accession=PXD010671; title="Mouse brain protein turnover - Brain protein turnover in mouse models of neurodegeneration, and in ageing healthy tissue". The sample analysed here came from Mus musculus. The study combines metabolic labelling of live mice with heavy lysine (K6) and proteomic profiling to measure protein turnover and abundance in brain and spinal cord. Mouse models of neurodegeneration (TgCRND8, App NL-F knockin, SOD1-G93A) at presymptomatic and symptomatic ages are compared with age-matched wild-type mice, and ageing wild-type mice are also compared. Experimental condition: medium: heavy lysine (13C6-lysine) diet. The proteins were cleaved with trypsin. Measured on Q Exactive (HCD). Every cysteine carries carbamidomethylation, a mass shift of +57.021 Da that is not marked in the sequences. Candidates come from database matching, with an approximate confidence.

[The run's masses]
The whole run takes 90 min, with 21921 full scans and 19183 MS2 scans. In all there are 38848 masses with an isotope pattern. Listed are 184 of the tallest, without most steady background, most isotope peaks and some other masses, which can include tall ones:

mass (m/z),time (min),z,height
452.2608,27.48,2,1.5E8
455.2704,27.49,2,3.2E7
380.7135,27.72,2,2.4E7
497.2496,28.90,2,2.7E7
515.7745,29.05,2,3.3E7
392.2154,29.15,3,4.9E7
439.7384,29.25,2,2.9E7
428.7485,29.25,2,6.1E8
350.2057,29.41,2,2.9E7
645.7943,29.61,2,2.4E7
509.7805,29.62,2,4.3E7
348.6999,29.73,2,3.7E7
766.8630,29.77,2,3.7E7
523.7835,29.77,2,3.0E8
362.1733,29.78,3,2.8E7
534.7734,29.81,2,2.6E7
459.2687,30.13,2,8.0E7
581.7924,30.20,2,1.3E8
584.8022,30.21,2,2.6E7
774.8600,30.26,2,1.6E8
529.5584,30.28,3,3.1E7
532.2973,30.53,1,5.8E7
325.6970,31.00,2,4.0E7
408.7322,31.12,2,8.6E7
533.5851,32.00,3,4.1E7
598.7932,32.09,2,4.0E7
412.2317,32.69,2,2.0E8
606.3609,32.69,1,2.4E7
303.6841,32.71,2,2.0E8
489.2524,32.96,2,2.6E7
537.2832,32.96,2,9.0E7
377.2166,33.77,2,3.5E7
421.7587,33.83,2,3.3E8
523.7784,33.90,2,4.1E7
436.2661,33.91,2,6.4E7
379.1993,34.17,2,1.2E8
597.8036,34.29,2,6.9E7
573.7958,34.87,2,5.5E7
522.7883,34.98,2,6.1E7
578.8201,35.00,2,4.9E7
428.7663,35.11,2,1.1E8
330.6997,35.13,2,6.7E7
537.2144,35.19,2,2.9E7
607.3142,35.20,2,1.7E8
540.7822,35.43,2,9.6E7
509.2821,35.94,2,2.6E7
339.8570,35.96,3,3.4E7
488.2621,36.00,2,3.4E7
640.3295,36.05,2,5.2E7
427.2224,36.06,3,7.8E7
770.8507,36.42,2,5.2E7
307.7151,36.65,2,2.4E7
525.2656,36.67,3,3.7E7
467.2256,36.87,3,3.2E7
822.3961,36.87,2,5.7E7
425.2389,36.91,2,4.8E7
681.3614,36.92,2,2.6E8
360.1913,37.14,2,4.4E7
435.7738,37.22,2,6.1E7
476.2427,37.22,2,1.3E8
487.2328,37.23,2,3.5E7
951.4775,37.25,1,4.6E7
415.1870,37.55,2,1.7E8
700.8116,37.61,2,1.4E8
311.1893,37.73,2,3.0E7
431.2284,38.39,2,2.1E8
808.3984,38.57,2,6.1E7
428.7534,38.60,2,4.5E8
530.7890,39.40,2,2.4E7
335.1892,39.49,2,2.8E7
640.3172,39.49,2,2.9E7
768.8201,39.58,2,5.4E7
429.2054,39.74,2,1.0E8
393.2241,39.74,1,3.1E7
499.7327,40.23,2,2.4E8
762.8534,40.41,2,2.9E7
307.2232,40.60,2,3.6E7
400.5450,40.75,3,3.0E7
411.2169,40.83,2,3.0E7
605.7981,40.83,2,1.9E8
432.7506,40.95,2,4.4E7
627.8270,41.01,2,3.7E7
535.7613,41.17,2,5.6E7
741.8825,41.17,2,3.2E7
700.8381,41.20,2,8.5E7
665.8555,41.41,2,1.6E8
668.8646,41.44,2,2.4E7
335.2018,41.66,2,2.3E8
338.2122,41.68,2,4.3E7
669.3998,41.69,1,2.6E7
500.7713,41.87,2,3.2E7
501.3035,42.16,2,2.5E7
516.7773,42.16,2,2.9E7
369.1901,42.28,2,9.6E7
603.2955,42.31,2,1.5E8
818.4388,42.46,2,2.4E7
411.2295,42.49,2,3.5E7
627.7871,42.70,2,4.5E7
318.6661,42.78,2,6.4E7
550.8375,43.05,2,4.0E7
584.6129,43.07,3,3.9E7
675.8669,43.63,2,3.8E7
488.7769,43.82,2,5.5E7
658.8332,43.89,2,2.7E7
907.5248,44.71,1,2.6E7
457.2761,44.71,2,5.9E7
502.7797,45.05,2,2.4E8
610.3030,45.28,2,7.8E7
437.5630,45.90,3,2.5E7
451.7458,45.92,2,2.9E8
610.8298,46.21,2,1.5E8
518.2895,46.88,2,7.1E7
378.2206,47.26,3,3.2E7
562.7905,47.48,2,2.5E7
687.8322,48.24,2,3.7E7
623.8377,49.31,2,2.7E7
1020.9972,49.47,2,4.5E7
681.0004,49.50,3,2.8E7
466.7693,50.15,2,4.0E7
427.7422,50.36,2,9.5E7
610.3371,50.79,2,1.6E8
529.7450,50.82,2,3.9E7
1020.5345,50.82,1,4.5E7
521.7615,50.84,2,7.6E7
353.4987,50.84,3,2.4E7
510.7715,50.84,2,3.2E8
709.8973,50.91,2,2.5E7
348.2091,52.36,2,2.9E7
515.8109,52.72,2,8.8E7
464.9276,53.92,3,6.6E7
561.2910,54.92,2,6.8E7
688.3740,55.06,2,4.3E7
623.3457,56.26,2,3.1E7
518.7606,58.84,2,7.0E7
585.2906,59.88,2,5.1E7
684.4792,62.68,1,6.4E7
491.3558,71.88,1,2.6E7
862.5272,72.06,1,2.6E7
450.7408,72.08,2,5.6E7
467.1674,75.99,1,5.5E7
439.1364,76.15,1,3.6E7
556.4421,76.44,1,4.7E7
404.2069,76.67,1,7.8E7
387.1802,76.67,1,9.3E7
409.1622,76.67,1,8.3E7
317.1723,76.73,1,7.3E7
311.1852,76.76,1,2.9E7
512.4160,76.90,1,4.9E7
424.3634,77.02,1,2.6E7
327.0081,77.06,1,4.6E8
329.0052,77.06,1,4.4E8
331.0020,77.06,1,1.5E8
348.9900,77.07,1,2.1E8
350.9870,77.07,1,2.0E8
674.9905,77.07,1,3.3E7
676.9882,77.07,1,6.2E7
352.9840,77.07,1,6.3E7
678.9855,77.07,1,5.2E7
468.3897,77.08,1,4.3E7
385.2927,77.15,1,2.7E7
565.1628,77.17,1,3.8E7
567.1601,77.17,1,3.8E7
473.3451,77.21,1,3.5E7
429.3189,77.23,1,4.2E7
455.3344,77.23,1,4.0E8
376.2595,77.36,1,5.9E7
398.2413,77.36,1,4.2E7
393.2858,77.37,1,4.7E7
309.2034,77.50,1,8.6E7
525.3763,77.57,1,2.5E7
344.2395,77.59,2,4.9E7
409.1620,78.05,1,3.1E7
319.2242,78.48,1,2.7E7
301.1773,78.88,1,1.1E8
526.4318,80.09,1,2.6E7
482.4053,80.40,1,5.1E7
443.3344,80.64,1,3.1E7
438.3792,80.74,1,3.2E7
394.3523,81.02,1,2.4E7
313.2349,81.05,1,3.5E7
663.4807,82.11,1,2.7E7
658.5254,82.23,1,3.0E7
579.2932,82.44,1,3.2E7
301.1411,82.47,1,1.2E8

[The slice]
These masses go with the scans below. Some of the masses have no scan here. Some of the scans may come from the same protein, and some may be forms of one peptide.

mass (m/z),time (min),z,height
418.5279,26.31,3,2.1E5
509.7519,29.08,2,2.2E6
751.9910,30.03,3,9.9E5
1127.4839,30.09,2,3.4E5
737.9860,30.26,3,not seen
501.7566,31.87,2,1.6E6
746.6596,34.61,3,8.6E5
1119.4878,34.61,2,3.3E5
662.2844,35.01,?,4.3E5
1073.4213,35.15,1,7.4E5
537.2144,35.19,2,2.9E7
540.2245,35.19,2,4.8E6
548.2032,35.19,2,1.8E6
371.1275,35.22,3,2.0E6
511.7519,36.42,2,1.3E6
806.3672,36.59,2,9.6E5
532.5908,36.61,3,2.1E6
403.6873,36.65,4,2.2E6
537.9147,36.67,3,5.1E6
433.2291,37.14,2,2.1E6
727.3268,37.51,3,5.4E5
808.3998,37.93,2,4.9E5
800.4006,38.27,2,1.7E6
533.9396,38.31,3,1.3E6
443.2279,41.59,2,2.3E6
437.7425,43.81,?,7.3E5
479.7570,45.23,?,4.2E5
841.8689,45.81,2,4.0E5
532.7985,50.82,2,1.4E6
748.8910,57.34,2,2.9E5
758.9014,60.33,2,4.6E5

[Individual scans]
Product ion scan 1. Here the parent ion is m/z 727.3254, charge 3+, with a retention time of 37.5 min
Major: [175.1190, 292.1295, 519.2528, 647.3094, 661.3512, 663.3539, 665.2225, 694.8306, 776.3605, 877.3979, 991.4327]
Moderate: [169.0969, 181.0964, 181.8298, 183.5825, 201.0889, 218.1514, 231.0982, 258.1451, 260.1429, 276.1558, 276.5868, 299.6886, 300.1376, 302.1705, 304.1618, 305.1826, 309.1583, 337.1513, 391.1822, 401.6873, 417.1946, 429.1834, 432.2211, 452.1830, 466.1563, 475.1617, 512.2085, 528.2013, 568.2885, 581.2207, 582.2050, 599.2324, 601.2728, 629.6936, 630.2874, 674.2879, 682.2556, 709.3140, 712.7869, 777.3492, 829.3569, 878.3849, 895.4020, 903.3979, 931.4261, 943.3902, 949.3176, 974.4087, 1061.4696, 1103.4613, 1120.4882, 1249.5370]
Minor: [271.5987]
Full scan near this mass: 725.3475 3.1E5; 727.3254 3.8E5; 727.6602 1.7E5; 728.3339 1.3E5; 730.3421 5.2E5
Call: MKPAMETAAEENTEQSQER
Probability: 0.99
Peak identities:
mz,ion
175.1190,y1
304.1618,y2
432.2211,y3
519.2528,y4
647.3094,y5
776.3605,y6
877.3979,y7
991.4327,y8
1120.4882,y9
1249.5370,y10
260.1429,b2
931.4261,b9
630.2874,y5-NH3
974.4087,y8-NH3
1103.4613,y9-NH3
300.1376,PAM internal
429.1834,PAME internal

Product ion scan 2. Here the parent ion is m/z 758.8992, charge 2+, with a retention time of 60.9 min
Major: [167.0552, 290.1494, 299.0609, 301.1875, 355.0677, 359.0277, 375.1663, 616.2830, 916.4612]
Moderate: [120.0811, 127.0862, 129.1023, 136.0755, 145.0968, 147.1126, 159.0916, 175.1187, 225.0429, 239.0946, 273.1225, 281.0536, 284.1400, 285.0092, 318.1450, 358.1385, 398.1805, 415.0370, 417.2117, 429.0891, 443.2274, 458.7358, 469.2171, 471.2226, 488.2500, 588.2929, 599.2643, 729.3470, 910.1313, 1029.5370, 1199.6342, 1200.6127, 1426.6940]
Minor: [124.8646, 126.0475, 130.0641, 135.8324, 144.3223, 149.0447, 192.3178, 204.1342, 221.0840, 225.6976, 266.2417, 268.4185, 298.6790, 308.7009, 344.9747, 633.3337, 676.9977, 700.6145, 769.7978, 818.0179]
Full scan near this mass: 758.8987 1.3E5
Call: [Delta:H(2)C(2)]-QYGIIPWNAFPGK
Probability: 0.90
Peak identities:
mz,ion
147.1126,y1
204.1342,y2
301.1875,y3
633.3337,y6
916.4612,y8
458.7358,y8++
1029.5370,y9
318.1450,b2
375.1663,b3
488.2500,b4
129.1023,y1-H2O
358.1385,b3-NH3
471.2226,b4-NH3
127.0862,a1
290.1494,a2
398.1805,PWN internal
469.2171,PWNA internal
616.2830,PWNAF internal
120.0811,imm F
136.0755,imm Y
159.0916,imm W

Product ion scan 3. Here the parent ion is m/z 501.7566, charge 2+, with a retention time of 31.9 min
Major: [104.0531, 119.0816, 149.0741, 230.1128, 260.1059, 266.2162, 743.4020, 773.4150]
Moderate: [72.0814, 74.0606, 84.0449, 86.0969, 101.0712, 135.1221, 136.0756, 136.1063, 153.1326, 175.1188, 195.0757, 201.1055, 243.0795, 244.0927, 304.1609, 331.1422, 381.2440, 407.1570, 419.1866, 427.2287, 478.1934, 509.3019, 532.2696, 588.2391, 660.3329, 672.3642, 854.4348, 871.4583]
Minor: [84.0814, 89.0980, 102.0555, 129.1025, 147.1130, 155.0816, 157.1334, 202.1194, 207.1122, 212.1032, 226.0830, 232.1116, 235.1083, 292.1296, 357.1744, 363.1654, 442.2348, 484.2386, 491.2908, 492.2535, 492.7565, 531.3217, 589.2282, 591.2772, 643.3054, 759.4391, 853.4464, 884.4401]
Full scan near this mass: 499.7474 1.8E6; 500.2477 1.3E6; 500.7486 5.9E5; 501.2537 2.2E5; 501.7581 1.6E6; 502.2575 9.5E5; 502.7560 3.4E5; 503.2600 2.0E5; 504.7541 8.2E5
Call: MQAYQDIK[Label:13C(6)]
Probability: 0.99
Peak identities:
mz,ion
153.1326,y1
266.2162,y2
381.2440,y3
509.3019,y4
672.3642,y5
743.4020,y6
871.4583,y7
260.1059,b2
331.1422,b3
135.1221,y1-H2O
136.1063,y1-NH3
491.2908,y4-H2O
853.4464,y7-H2O
854.4348,y7-NH3
427.2287,y7-H2O++
243.0795,b2-NH3
232.1116,a2
207.1122,AY-CO internal
235.1083,AY internal
244.0927,QD internal
292.1296,YQ internal
357.1744,QDI internal
363.1654,QAY internal
407.1570,YQD internal
478.1934,AYQD internal
84.0449,imm Q-NH3
86.0969,imm L/I
101.0712,imm Q
104.0531,imm M
136.0756,imm Y

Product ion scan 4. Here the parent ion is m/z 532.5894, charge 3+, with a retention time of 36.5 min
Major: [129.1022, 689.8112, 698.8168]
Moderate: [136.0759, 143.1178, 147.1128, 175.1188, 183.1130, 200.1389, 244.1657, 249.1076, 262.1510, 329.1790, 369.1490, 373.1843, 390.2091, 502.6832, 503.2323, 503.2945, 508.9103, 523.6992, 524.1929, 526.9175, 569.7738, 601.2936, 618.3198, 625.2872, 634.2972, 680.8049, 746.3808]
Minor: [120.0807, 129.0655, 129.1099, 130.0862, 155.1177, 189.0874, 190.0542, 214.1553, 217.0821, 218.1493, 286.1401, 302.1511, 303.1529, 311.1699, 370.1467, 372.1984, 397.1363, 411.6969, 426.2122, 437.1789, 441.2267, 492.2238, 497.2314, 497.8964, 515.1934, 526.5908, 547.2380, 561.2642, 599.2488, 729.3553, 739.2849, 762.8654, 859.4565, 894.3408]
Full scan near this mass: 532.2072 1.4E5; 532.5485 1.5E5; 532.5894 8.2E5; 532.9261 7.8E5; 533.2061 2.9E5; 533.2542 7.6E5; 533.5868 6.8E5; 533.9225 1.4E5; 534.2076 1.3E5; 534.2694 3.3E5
Call: AKEEQELQDIQSR plus a sodium ion in place of a proton (+21.982 Da), site not determined
Probability: 0.90
Peak identities:
mz,ion
175.1188,y1
262.1510,y2
390.2091,y3
503.2945,y4
618.3198,y5
746.3808,y6
859.4565,y7
569.7738,y9++
634.2972,y10++
698.8168,y11++
762.8654,y12++
508.9103,y12+++
200.1389,b2
329.1790,b3
547.2380,b9++
372.1984,y3-H2O
373.1843,y3-NH3
601.2936,y5-NH3
729.3553,y6-NH3
497.2314,y8-NH3++
561.2642,y9-NH3++
625.2872,y10-H2O++
689.8112,y11-H2O++
183.1130,b2-NH3
311.1699,b3-H2O
526.5908,prec-H2O+++
526.9175,prec-NH3+++

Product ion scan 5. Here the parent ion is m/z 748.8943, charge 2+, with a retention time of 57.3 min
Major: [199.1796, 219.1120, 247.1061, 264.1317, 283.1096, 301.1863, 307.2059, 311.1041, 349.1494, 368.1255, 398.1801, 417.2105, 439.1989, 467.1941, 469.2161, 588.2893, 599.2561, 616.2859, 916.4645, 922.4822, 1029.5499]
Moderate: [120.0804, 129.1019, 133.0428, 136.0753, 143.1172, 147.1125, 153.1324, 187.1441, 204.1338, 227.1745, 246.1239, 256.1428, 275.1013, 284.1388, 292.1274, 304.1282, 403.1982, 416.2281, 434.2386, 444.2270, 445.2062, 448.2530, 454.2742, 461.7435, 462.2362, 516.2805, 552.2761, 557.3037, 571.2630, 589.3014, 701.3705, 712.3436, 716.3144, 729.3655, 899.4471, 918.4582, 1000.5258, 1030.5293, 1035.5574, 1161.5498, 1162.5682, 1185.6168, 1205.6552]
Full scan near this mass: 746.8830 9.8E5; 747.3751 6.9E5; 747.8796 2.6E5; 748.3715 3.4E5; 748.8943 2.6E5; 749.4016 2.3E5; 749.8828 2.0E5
Call: QYGIIPWNAFPGK[Label:13C(6)]
Probability: 0.90
Peak identities:
mz,ion
153.1324,y1
307.2059,y3
454.2742,y4
922.4822,y8
461.7435,y8++
1035.5574,y9
292.1274,b2
349.1494,b3
462.2362,b4
275.1013,b2-NH3
444.2270,b4-H2O
445.2062,b4-NH3
557.3037,b5-H2O
264.1317,a2
434.2386,a4
398.1801,PWN internal
469.2161,PWNA internal
616.2859,PWNAF internal
120.0804,imm F
136.0753,imm Y

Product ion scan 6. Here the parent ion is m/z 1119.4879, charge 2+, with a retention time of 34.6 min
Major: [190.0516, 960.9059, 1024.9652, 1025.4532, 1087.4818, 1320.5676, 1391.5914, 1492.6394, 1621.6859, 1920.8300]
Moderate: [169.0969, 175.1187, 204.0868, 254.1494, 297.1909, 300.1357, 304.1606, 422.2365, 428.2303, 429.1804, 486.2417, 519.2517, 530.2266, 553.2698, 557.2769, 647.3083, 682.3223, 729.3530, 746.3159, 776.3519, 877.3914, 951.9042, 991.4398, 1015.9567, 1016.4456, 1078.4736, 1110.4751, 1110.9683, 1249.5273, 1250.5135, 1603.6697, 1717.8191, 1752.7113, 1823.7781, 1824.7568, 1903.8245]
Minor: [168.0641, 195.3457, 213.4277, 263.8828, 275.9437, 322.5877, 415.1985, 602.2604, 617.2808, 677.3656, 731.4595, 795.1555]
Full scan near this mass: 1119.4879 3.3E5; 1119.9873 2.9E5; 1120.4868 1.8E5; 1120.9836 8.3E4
Compared with scan 1, this peptide measures about 58.01 Da heavier. Shared peaks include that scan's y1, y2, y4, y5, y6, y7, y8 and y10.
Call: [Acetyl]-M[Oxidation]KPAMETAAEENTEQSQER
Probability: 0.99
Peak identities:
mz,ion
175.1187,y1
304.1606,y2
519.2517,y4
647.3083,y5
776.3519,y6
877.3914,y7
991.4398,y8
1249.5273,y10
1320.5676,y11
1391.5914,y12
1492.6394,y13
1621.6859,y14
1752.7113,y15
1823.7781,y16
1920.8300,y17
960.9059,y17++
1024.9652,y18++
190.0516,b1
415.1985,b3
486.2417,b4
617.2808,b5
746.3159,b6
1603.6697,y14-H2O
1903.8245,y17-NH3
951.9042,y17-H2O++
1015.9567,y18-H2O++
1016.4456,y18-NH3++
254.1494,b2-CH4SO
300.1357,b2-H2O
422.2365,b4-CH4SO
682.3223,b6-CH4SO
1087.4818,prec-CH4SO++
1110.4751,prec-H2O++
1110.9683,prec-NH3++
169.0969,PA internal
297.1909,KPA internal
428.2303,KPAM internal
429.1804,PAME internal
530.2266,PAMET internal

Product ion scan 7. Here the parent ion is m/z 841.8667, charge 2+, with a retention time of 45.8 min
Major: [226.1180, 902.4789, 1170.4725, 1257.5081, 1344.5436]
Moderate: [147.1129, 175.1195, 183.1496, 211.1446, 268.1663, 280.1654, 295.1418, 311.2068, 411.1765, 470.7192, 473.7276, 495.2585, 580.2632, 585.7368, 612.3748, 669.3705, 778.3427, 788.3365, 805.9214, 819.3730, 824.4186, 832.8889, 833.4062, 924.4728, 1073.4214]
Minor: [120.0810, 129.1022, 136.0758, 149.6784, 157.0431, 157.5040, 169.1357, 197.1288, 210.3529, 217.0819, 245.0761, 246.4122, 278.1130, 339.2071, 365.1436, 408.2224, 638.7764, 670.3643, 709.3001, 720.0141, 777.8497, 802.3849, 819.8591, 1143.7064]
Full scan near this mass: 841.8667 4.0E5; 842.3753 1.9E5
Call: AGPLSSPGCFECCIK
Probability: 0.99
Peak identities:
mz,ion
147.1129,y1
580.2632,y4
709.3001,y5
1073.4214,y8
1170.4725,y9
585.7368,y9++
1257.5081,y10
1344.5436,y11
777.8497,y13++
226.1180,b3
339.2071,b4
129.1022,y1-H2O
408.2224,b5-H2O
495.2585,b6-H2O
311.2068,a4
183.1496,PL-CO internal
211.1446,PL internal
268.1663,GPL internal
120.0810,imm F

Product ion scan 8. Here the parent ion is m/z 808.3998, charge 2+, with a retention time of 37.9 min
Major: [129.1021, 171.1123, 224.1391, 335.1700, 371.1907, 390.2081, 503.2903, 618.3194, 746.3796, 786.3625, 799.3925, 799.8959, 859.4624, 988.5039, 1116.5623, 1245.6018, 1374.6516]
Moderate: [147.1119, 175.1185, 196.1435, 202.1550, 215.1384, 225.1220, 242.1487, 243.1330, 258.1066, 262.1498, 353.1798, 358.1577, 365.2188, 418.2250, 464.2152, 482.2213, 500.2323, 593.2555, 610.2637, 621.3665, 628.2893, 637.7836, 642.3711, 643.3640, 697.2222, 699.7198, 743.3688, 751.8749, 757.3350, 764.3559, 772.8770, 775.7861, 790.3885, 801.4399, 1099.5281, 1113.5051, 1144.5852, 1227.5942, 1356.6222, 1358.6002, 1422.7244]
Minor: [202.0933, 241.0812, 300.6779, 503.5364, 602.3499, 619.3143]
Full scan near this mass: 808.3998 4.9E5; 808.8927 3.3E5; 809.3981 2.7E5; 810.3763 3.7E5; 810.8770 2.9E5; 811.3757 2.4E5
Compared with scan 4, the neutral mass is about 20.04 Da heavier. Shared peaks include scan 4's y1, y2, y3, y4, y5, y6 and y7.
Call: [Acetyl]-AKEEQELQDIQSR
Probability: 0.85
Peak identities:
mz,ion
175.1185,y1
262.1498,y2
390.2081,y3
503.2903,y4
618.3194,y5
746.3796,y6
859.4624,y7
988.5039,y8
1116.5623,y9
1245.6018,y10
1374.6516,y11
751.8749,y12++
242.1487,b2
371.1907,b3
500.2323,b4
628.2893,b5
757.3350,b6
1113.5051,b9
1099.5281,y9-NH3
1227.5942,y10-H2O
1356.6222,y11-H2O
743.3688,y12-NH3++
224.1391,b2-H2O
225.1220,b2-NH3
353.1798,b3-H2O
482.2213,b4-H2O
799.3925,prec-H2O++
215.1384,EL-CO internal
243.1330,EL internal
258.1066,EQ internal
799.8959,prec-H2O++ 13C

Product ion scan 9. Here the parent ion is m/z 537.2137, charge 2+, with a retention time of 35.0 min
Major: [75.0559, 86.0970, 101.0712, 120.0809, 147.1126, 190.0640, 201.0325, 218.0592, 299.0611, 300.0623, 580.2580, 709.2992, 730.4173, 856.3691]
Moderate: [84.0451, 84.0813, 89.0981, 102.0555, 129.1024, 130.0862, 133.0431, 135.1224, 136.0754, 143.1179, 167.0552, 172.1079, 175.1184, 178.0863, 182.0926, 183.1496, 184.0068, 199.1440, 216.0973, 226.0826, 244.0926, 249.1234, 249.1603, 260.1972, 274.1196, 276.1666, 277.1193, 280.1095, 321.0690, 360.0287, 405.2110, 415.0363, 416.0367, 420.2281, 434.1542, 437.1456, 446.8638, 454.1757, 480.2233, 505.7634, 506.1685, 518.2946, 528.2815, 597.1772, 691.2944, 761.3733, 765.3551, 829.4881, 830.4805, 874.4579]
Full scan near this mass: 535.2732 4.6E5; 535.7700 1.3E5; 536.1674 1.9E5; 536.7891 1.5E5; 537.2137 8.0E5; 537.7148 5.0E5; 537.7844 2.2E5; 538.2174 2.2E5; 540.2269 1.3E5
Compared with scan 7, this peptide measures about 609.31 Da lighter. Recurring here: scan 7's y1, y4 and y5.
Call: GCFECCIK
Probability: 0.99
Peak identities:
mz,ion
147.1126,y1
260.1972,y2
420.2281,y3
580.2580,y4
709.2992,y5
856.3691,y6
218.0592,b2
129.1024,y1-H2O
130.0862,y1-NH3
691.2944,y5-H2O
190.0640,a2
434.1542,CCI internal
437.1456,CFE internal
597.1772,CFEC internal
84.0451,imm E-H2O
84.0813,imm K-NH3
86.0970,imm L/I
102.0555,imm E
120.0809,imm F
133.0431,imm C(cam)

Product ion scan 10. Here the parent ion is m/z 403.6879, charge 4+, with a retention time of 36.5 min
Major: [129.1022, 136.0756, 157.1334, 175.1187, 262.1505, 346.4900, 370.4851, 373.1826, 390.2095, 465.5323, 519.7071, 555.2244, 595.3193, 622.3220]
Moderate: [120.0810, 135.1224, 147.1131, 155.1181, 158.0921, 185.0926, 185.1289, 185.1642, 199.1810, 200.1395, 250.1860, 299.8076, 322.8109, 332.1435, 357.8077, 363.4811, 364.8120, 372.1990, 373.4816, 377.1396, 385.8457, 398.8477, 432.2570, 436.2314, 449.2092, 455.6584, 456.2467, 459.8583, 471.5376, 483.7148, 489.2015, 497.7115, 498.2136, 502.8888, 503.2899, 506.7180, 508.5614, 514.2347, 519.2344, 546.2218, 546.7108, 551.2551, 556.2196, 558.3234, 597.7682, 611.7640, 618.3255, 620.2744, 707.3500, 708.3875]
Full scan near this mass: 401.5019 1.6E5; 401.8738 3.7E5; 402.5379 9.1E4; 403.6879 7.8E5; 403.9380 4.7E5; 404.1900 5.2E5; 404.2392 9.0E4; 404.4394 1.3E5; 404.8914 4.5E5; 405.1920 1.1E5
Against scan 8, this peptide measures about 4.06 Da lighter. Recurring here: scan 8's y1, y2, y3, y4 and y5.
Call: AKEEQELQDIQSR plus a calcium ion in place of two protons (+37.947 Da), site not determined
Probability: 0.90
Peak identities:
mz,ion
175.1187,y1
262.1505,y2
390.2095,y3
503.2899,y4
618.3255,y5
514.2347,y12+++
200.1395,b2
377.1396,b6++
497.7115,b8++
555.2244,b9++
611.7640,b10++
158.0921,y1-NH3
372.1990,y3-H2O
373.1826,y3-NH3
489.2015,b8-NH3++
546.2218,b9-H2O++
546.7108,b9-NH3++
498.2136,b8++ 13C

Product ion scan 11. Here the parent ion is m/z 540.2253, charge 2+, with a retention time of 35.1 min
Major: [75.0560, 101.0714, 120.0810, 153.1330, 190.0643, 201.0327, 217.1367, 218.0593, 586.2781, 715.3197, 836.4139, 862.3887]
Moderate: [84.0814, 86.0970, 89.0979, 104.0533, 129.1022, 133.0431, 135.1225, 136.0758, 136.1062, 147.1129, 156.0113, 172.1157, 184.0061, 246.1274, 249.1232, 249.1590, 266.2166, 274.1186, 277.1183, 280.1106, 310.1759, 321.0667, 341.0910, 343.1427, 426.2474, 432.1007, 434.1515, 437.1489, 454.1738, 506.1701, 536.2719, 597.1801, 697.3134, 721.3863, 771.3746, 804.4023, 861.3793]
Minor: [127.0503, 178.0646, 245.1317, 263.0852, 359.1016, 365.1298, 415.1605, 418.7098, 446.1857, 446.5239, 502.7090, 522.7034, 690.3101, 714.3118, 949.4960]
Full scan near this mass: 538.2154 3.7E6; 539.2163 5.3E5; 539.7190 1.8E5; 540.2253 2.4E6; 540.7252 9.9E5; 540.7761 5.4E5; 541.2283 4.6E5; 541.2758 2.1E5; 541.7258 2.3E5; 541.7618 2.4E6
Relative to scan 9, the neutral mass is about 6.02 Da heavier. Shared peaks include that scan's b2. Moved by the same mass: scan 9's y1 to 153.1330, y2 to 266.2166, y3 to 426.2474, y4 to 586.2781, y5 to 715.3197.
Call: GCFECCIK[Label:13C(6)]
Probability: 0.99
Peak identities:
mz,ion
153.1330,y1
266.2166,y2
426.2474,y3
586.2781,y4
715.3197,y5
862.3887,y6
218.0593,b2
365.1298,b3
135.1225,y1-H2O
136.1062,y1-NH3
697.3134,y5-H2O
502.7090,y7-H2O++
190.0643,a2
249.1232,FE-CO internal
277.1183,FE internal
321.0667,CC internal
434.1515,CCI internal
437.1489,CFE internal
597.1801,CFEC internal
86.0970,imm L/I
120.0810,imm F
133.0431,imm C(cam)

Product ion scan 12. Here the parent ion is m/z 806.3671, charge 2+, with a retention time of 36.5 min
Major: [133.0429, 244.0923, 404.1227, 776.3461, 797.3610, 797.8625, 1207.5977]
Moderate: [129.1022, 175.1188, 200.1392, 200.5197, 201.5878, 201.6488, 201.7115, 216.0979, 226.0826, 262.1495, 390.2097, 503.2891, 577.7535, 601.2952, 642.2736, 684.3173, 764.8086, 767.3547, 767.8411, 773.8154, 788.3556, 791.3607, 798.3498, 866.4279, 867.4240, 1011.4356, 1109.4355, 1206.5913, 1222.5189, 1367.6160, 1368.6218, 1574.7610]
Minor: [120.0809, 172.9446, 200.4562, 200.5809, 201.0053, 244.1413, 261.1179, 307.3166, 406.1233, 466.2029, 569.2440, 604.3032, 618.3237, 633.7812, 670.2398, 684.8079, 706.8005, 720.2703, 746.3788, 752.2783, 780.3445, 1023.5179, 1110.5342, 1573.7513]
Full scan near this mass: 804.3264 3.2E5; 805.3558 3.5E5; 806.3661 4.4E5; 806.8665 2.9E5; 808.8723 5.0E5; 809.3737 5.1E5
Call: no confident match

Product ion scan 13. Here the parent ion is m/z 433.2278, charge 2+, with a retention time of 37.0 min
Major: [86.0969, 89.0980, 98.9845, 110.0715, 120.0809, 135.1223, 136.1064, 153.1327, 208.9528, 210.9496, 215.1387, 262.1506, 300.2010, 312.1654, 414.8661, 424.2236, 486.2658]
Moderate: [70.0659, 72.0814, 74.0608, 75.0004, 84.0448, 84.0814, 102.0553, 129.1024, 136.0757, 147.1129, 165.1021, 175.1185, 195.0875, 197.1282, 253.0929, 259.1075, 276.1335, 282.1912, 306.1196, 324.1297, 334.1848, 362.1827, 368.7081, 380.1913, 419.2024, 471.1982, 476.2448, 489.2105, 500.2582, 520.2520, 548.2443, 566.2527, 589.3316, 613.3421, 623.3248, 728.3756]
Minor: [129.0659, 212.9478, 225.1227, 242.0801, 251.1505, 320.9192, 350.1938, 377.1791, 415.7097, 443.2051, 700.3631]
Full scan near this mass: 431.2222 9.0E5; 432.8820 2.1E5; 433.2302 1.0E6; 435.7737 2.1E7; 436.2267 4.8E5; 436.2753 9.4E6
Call: ELHGEFK[Label:13C(6)]
Probability: 0.99
Peak identities:
mz,ion
153.1327,y1
300.2010,y2
486.2658,y4
623.3248,y5
312.1654,y5++
368.7081,y6++
380.1913,b3
566.2527,b5
135.1223,y1-H2O
136.1064,y1-NH3
282.1912,y2-H2O
225.1227,b2-H2O
362.1827,b3-H2O
419.2024,b4-H2O
548.2443,b5-H2O
102.0553,a1
215.1387,a2
424.2236,prec-H2O++
195.0875,HG internal
251.1505,LH internal
306.1196,HGE-H2O internal
324.1297,HGE internal
471.1982,HGEF internal
84.0448,imm E-H2O
86.0969,imm L/I
110.0715,imm H
120.0809,imm F

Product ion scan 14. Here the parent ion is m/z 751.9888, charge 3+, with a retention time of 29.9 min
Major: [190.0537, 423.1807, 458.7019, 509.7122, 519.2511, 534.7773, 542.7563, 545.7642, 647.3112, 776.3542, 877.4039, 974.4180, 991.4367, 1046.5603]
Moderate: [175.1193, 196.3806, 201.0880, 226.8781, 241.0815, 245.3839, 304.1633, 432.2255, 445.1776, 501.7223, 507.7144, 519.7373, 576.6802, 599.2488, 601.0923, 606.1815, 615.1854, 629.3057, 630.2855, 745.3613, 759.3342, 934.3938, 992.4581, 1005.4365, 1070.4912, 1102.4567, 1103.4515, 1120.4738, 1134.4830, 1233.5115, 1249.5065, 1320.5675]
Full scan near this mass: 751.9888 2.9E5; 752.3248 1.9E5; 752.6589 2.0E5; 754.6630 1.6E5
Against scan 6, this peptide measures about 15.98 Da heavier. Shared peaks include that scan's y1, y2, y4, y5, y6, y7, y8 and y11.
Call: [Acetyl]-M[Oxidation]KPAM[Oxidation]ETAAEENTEQSQER
Probability: 0.99
Peak identities:
mz,ion
175.1193,y1
304.1633,y2
432.2255,y3
519.2511,y4
647.3112,y5
776.3542,y6
877.4039,y7
991.4367,y8
1120.4738,y9
1320.5675,y11
190.0537,b1
934.3938,b8
1005.4365,b9
1134.4830,b10
629.3057,y5-H2O
630.2855,y5-NH3
759.3342,y6-NH3
974.4180,y8-NH3
1103.4515,y9-NH3
423.1807,b7-H2O++
458.7019,b8-H2O++
201.0880,AE internal
445.1776,PAM[Oxidation]E internal

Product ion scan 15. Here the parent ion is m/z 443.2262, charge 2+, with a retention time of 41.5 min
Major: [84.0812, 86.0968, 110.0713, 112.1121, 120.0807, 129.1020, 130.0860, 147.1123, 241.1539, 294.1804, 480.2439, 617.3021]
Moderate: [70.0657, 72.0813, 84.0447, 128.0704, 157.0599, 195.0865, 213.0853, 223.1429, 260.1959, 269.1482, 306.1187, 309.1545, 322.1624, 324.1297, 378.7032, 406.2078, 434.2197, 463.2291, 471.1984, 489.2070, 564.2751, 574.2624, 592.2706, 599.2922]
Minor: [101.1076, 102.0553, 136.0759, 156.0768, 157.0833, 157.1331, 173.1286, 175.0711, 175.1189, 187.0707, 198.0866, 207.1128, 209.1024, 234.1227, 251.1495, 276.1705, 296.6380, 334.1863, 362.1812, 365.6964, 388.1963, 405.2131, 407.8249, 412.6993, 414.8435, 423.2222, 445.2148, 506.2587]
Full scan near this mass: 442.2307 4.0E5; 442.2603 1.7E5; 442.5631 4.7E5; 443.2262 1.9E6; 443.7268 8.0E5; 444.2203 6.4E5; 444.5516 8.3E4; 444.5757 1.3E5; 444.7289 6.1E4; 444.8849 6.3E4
Call: [Delta:H(2)C(2)]-ELHGEFK
Probability: 0.85
Peak identities:
mz,ion
147.1123,y1
294.1804,y2
423.2222,y3
480.2439,y4
617.3021,y5
309.1545,y5++
365.6964,y6++
269.1482,b2
406.2078,b3
463.2291,b4
592.2706,b5
296.6380,b5++
129.1020,y1-H2O
130.0860,y1-NH3
276.1705,y2-H2O
405.2131,y3-H2O
599.2922,y5-H2O
388.1963,b3-H2O
445.2148,b4-H2O
574.2624,b5-H2O
128.0704,a1
241.1539,a2
564.2751,a5
434.2197,prec-H2O++
187.0707,GE internal
195.0865,HG internal
251.1495,LH internal
306.1187,HGE-H2O internal
324.1297,HGE internal
471.1984,HGEF internal
84.0447,imm E-H2O
84.0812,imm K-NH3
86.0968,imm L/I
101.1076,imm K
102.0553,imm E
110.0713,imm H
120.0807,imm F

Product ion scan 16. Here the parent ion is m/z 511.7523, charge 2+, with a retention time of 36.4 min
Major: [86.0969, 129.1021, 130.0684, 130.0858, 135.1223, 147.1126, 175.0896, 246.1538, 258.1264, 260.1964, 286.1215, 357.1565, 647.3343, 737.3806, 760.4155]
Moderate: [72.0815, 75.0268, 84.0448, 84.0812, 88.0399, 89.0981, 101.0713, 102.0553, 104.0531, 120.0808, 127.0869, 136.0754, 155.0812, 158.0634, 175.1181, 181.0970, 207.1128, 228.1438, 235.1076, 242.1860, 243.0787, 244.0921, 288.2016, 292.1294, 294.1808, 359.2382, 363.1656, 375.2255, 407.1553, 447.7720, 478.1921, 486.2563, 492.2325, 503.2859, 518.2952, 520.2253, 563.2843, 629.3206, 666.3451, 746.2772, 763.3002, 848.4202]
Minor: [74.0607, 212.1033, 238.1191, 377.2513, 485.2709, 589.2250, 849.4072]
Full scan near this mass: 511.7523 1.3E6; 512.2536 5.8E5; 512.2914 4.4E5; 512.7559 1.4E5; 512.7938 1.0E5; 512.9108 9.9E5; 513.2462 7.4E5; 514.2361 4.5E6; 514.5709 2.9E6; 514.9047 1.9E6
Call: [Delta:H(2)C(2)]-MQAYQDIK
Probability: 0.90
Peak identities:
mz,ion
147.1126,y1
260.1964,y2
375.2255,y3
503.2859,y4
666.3451,y5
737.3806,y6
158.0634,b1
286.1215,b2
357.1565,b3
520.2253,b4
763.3002,b6
129.1021,y1-H2O
130.0858,y1-NH3
242.1860,y2-H2O
485.2709,y4-H2O
486.2563,y4-NH3
848.4202,y7-NH3
746.2772,b6-NH3
130.0684,a1
258.1264,a2
207.1128,AY-CO internal
235.1076,AY internal
244.0921,QD internal
292.1294,YQ internal
363.1656,QAY internal
407.1553,YQD internal
478.1921,AYQD internal
84.0448,imm Q-NH3
84.0812,imm K-NH3
86.0969,imm L/I
88.0399,imm D
101.0713,imm Q
104.0531,imm M
136.0754,imm Y

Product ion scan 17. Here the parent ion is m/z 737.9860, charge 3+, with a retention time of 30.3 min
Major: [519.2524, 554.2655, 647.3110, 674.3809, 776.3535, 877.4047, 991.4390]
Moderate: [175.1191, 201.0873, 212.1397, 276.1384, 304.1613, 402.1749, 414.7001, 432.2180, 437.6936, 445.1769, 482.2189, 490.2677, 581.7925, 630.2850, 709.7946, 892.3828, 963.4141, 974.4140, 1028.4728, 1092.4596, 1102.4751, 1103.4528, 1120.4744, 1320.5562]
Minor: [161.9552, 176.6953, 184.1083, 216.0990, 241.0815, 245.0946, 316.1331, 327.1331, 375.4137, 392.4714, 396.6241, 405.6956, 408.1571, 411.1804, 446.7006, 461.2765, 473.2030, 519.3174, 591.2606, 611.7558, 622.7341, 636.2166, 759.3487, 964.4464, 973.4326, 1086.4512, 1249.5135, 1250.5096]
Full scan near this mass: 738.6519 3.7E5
Compared with scan 6, this peptide measures about 26.03 Da lighter. Recurring here: scan 6's y2, y4, y5, y6, y7, y8, y10 and y11. Shifted by that mass: that scan's b5 to 591.2606.
Call: M[Oxidation]KPAM[Oxidation]ETAAEENTEQSQER
Probability: 0.99
Peak identities:
mz,ion
175.1191,y1
304.1613,y2
432.2180,y3
519.2524,y4
647.3110,y5
776.3535,y6
877.4047,y7
991.4390,y8
1120.4744,y9
1249.5135,y10
1320.5562,y11
276.1384,b2
591.2606,b5
411.1804,b7++
892.3828,b8
446.7006,b8++
963.4141,b9
482.2189,b9++
1092.4596,b10
630.2850,y5-NH3
973.4326,y8-H2O
974.4140,y8-NH3
1102.4751,y9-H2O
1103.4528,y9-NH3
212.1397,b2-CH4SO
402.1749,b7-H2O++
437.6936,b8-H2O++
473.2030,b9-H2O++
1028.4728,b10-CH4SO
709.7946,b13-H2O++
201.0873,AE internal
216.0990,NT internal
316.1331,PAM[Oxidation] internal
445.1769,PAM[Oxidation]E internal
1250.5096,y10 13C

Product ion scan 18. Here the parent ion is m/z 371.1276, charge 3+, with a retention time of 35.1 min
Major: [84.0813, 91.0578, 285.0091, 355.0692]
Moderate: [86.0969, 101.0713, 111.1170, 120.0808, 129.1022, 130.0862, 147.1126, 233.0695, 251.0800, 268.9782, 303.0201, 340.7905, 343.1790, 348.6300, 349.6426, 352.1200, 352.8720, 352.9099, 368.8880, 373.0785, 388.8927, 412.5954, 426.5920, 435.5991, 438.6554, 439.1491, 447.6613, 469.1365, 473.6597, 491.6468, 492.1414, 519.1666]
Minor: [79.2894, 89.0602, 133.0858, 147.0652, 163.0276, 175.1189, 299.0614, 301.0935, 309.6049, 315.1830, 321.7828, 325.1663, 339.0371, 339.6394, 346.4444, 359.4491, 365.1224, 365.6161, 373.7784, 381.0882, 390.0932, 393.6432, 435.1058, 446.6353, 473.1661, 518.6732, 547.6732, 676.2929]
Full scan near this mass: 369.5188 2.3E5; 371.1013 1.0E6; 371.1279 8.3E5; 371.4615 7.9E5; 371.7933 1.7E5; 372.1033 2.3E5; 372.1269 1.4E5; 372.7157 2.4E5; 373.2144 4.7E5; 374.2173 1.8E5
Call: no confident match

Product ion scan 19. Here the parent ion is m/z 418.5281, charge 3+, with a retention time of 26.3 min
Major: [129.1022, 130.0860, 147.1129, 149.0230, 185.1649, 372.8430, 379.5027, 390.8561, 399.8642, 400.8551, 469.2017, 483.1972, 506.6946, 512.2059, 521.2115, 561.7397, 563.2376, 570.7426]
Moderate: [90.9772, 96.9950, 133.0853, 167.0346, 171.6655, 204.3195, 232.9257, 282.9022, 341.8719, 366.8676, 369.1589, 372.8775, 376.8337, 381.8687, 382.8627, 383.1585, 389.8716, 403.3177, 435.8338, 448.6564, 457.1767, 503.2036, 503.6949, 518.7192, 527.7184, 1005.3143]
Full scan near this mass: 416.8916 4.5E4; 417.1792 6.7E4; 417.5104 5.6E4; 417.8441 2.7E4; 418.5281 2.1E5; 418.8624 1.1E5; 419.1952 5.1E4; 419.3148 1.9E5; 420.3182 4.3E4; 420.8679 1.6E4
Call: IVQAEGEAEAAK with a calcium ion in place of two protons (+37.947 Da); the site is not settled
Probability: 0.40
Peak identities:
mz,ion
147.1129,y1
457.1767,y9++
521.2115,y10++
570.7426,y11++
129.1022,y1-H2O
130.0860,y1-NH3
512.2059,y10-H2O++
561.7397,y11-H2O++
185.1649,a2

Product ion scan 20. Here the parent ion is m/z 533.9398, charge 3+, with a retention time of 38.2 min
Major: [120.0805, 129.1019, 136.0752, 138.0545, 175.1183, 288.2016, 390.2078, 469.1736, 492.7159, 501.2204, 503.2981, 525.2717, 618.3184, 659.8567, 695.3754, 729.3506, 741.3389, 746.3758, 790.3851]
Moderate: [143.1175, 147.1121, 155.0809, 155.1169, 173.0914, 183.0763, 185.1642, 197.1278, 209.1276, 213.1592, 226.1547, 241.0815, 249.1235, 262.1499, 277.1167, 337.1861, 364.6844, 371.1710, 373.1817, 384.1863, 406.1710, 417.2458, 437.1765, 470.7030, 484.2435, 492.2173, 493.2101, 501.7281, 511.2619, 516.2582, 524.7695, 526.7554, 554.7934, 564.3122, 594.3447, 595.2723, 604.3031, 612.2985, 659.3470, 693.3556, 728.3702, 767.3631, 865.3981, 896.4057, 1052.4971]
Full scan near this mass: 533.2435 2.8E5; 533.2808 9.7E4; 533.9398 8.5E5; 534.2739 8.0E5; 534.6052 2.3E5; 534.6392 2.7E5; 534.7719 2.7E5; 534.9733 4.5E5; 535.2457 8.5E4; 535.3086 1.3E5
Against scan 4, the neutral mass is about 4.05 Da heavier. Shared peaks include that scan's y1, y2, y3, y5 and y6.
Call: [Delta:H(2)C(2)]-AKEEQELQDIQSR
Probability: 0.85
Peak identities:
mz,ion
175.1183,y1
262.1499,y2
390.2078,y3
618.3184,y5
746.3758,y6
226.1547,b2
484.2435,b4
612.2985,b5
741.3389,b6
371.1710,b6++
373.1817,y3-NH3
728.3702,y6-H2O
729.3506,y6-NH3
364.6844,y6-H2O++
209.1276,b2-NH3
337.1861,b3-H2O
595.2723,b5-NH3

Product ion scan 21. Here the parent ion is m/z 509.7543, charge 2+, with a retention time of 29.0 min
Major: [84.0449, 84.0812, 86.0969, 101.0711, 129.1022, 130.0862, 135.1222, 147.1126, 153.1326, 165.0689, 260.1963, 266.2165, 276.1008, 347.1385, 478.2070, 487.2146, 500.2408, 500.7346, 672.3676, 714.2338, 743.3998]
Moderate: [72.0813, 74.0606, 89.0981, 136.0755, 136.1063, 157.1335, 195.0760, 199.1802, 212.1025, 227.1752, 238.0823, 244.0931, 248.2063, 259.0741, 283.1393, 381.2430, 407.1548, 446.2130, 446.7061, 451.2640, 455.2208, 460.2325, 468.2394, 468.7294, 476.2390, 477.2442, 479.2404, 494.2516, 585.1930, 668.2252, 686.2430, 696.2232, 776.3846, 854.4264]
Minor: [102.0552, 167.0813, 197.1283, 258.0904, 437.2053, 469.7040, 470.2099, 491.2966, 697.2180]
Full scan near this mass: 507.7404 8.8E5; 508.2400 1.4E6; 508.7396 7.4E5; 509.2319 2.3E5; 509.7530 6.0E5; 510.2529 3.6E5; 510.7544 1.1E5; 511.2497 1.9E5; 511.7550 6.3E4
Compared with scan 3, this peptide measures about 16.00 Da heavier. The peaks in common include that scan's y1, y2, y3, y5 and y6. Moved by the same mass: that scan's b2 to 276.1008, b3 to 347.1385.
Call: M[Oxidation]QAYQDIK[Label:13C(6)]
Probability: 0.99
Peak identities:
mz,ion
153.1326,y1
266.2165,y2
381.2430,y3
672.3676,y5
743.3998,y6
276.1008,b2
347.1385,b3
135.1222,y1-H2O
136.1063,y1-NH3
248.2063,y2-H2O
854.4264,y7-NH3
212.1025,b2-CH4SO
258.0904,b2-H2O
259.0741,b2-NH3
283.1393,b3-CH4SO
407.1548,YQD internal
84.0449,imm Q-NH3
86.0969,imm L/I
101.0711,imm Q
136.0755,imm Y

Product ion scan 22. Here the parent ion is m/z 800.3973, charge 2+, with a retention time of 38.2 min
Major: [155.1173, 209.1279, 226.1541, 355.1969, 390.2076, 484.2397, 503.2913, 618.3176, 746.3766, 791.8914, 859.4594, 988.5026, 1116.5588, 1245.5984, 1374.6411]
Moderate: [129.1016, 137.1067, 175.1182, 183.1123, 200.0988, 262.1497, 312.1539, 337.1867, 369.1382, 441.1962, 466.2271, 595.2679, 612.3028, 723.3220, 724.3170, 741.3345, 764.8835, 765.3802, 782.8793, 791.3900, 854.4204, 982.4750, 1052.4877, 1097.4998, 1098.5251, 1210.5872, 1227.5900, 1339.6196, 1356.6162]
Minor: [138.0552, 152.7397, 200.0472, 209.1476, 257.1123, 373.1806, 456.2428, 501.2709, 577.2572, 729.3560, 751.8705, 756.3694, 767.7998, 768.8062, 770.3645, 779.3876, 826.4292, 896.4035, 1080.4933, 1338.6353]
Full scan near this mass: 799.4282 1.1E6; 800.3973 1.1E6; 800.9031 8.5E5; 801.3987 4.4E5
Same neutral mass as scan 20, in a different charge state and at about the same time. The peaks in common include scan 20's b4, b5, b6, y1, y2, y3, y5 and y6.
Call: [Delta:H(2)C(2)]-AKEEQELQDIQSR
Probability: 0.85
Peak identities:
mz,ion
175.1182,y1
262.1497,y2
390.2076,y3
503.2913,y4
618.3176,y5
746.3766,y6
859.4594,y7
988.5026,y8
1116.5588,y9
1245.5984,y10
1374.6411,y11
751.8705,y12++
226.1541,b2
355.1969,b3
484.2397,b4
612.3028,b5
741.3345,b6
854.4204,b7
982.4750,b8
1097.4998,b9
1210.5872,b10
1338.6353,b11
373.1806,y3-NH3
729.3560,y6-NH3
1227.5900,y10-H2O
209.1279,b2-NH3
337.1867,b3-H2O
466.2271,b4-H2O
595.2679,b5-NH3
723.3220,b6-H2O
724.3170,b6-NH3
456.2428,a4
826.4292,a7
791.3900,prec-H2O++
791.8914,prec-NH3++

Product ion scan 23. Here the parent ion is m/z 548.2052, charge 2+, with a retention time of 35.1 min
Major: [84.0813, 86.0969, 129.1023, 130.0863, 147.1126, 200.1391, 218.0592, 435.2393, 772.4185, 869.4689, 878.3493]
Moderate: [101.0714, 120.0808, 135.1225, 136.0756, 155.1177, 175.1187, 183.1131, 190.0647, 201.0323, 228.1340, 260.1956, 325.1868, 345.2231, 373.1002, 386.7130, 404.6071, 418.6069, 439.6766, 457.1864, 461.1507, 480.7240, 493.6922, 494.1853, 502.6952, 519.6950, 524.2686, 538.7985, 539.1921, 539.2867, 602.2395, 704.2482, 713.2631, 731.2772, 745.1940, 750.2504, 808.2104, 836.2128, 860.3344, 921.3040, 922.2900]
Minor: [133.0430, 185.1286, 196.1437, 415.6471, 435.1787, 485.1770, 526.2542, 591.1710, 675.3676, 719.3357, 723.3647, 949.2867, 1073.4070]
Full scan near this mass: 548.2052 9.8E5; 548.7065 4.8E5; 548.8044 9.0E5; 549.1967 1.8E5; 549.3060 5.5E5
Against scan 9, the neutral mass is about 21.98 Da heavier. The peaks in common include scan 9's b2, y1 and y2. Shifted by that mass: that scan's y5 to 731.2772, y6 to 878.3493.
Call: GCFECCIK and a sodium ion in place of a proton (+21.982 Da), position not fixed by the fragments
Probability: 0.90
Peak identities:
mz,ion
147.1126,y1
260.1956,y2
731.2772,y5
878.3493,y6
439.6766,y6++
519.6950,y7++
218.0592,b2
836.2128,b6
949.2867,b7
129.1023,y1-H2O
130.0863,y1-NH3
713.2631,y5-H2O
860.3344,y6-H2O
190.0647,a2
921.3040,a7
539.1921,prec-H2O++
84.0813,imm K-NH3
86.0969,imm L/I
120.0808,imm F
133.0430,imm C(cam)

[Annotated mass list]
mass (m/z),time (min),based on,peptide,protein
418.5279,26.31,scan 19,IVQAEGEAEAAK + a calcium ion in place of two protons (+37.947 Da) (site open) (only a guess),"Phb2, if the peptide is right"
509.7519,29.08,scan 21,M[Oxidation]QAYQDIK[Label:13C(6)],Gpm6b
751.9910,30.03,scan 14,[Acetyl]-M[Oxidation]KPAM[Oxidation]ETAAEENTEQSQER,Gpm6b
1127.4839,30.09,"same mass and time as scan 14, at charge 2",[Acetyl]-M[Oxidation]KPAM[Oxidation]ETAAEENTEQSQER,Gpm6b
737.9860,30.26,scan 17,M[Oxidation]KPAM[Oxidation]ETAAEENTEQSQER,Gpm6b
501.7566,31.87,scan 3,MQAYQDIK[Label:13C(6)],Gpm6b
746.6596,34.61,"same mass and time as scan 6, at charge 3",[Acetyl]-M[Oxidation]KPAMETAAEENTEQSQER,Gpm6b
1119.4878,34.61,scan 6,[Acetyl]-M[Oxidation]KPAMETAAEENTEQSQER,Gpm6b
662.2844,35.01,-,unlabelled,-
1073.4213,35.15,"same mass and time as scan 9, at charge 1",GCFECCIK,Gpm6b (or a close relative)
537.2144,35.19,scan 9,GCFECCIK,Gpm6b (or a close relative)
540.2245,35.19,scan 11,GCFECCIK[Label:13C(6)],Gpm6b (or a close relative)
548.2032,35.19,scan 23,"GCFECCIK plus a sodium ion in place of a proton (+21.982 Da), site not determined",Gpm6b (or a close relative)
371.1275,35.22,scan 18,unlabelled,-
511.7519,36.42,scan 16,[Delta:H(2)C(2)]-MQAYQDIK,Gpm6b
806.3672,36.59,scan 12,unlabelled,-
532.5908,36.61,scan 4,AKEEQELQDIQSR with a sodium ion in place of a proton (+21.982 Da); the site is not settled,Gpm6b
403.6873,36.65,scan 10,AKEEQELQDIQSR with a calcium ion in place of two protons (+37.947 Da) (unlocalised),Gpm6b
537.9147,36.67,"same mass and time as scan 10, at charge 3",AKEEQELQDIQSR with a calcium ion in place of two protons (+37.947 Da); the site is not settled,Gpm6b
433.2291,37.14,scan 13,ELHGEFK[Label:13C(6)],Gpm6b
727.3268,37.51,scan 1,MKPAMETAAEENTEQSQER,Gpm6b
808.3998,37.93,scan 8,[Acetyl]-AKEEQELQDIQSR,Gpm6b
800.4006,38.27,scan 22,[Delta:H(2)C(2)]-AKEEQELQDIQSR,Gpm6b
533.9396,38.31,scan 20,[Delta:H(2)C(2)]-AKEEQELQDIQSR,Gpm6b
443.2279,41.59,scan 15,[Delta:H(2)C(2)]-ELHGEFK,Gpm6b
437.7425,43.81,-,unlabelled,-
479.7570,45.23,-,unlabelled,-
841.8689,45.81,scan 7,AGPLSSPGCFECCIK,Gpm6b
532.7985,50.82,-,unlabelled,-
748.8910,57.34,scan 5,QYGIIPWNAFPGK[Label:13C(6)],Gpm6b
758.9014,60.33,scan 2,[Delta:H(2)C(2)]-QYGIIPWNAFPGK,Gpm6b

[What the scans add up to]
- Scans 1, 2, 3, 4, 5, 6, 7, 8, 9, 10, 11, 13, 14, 15, 16, 17, 20, 21, 22 and 23: 7 peptides of Neuronal membrane glycoprotein M6-b (Gpm6b, P35803). These scans cover residues 1-19, 54-68, 158-164, 231-243 and 299-319 of its 328 residues. 1 of the peptides could also come from a close relative.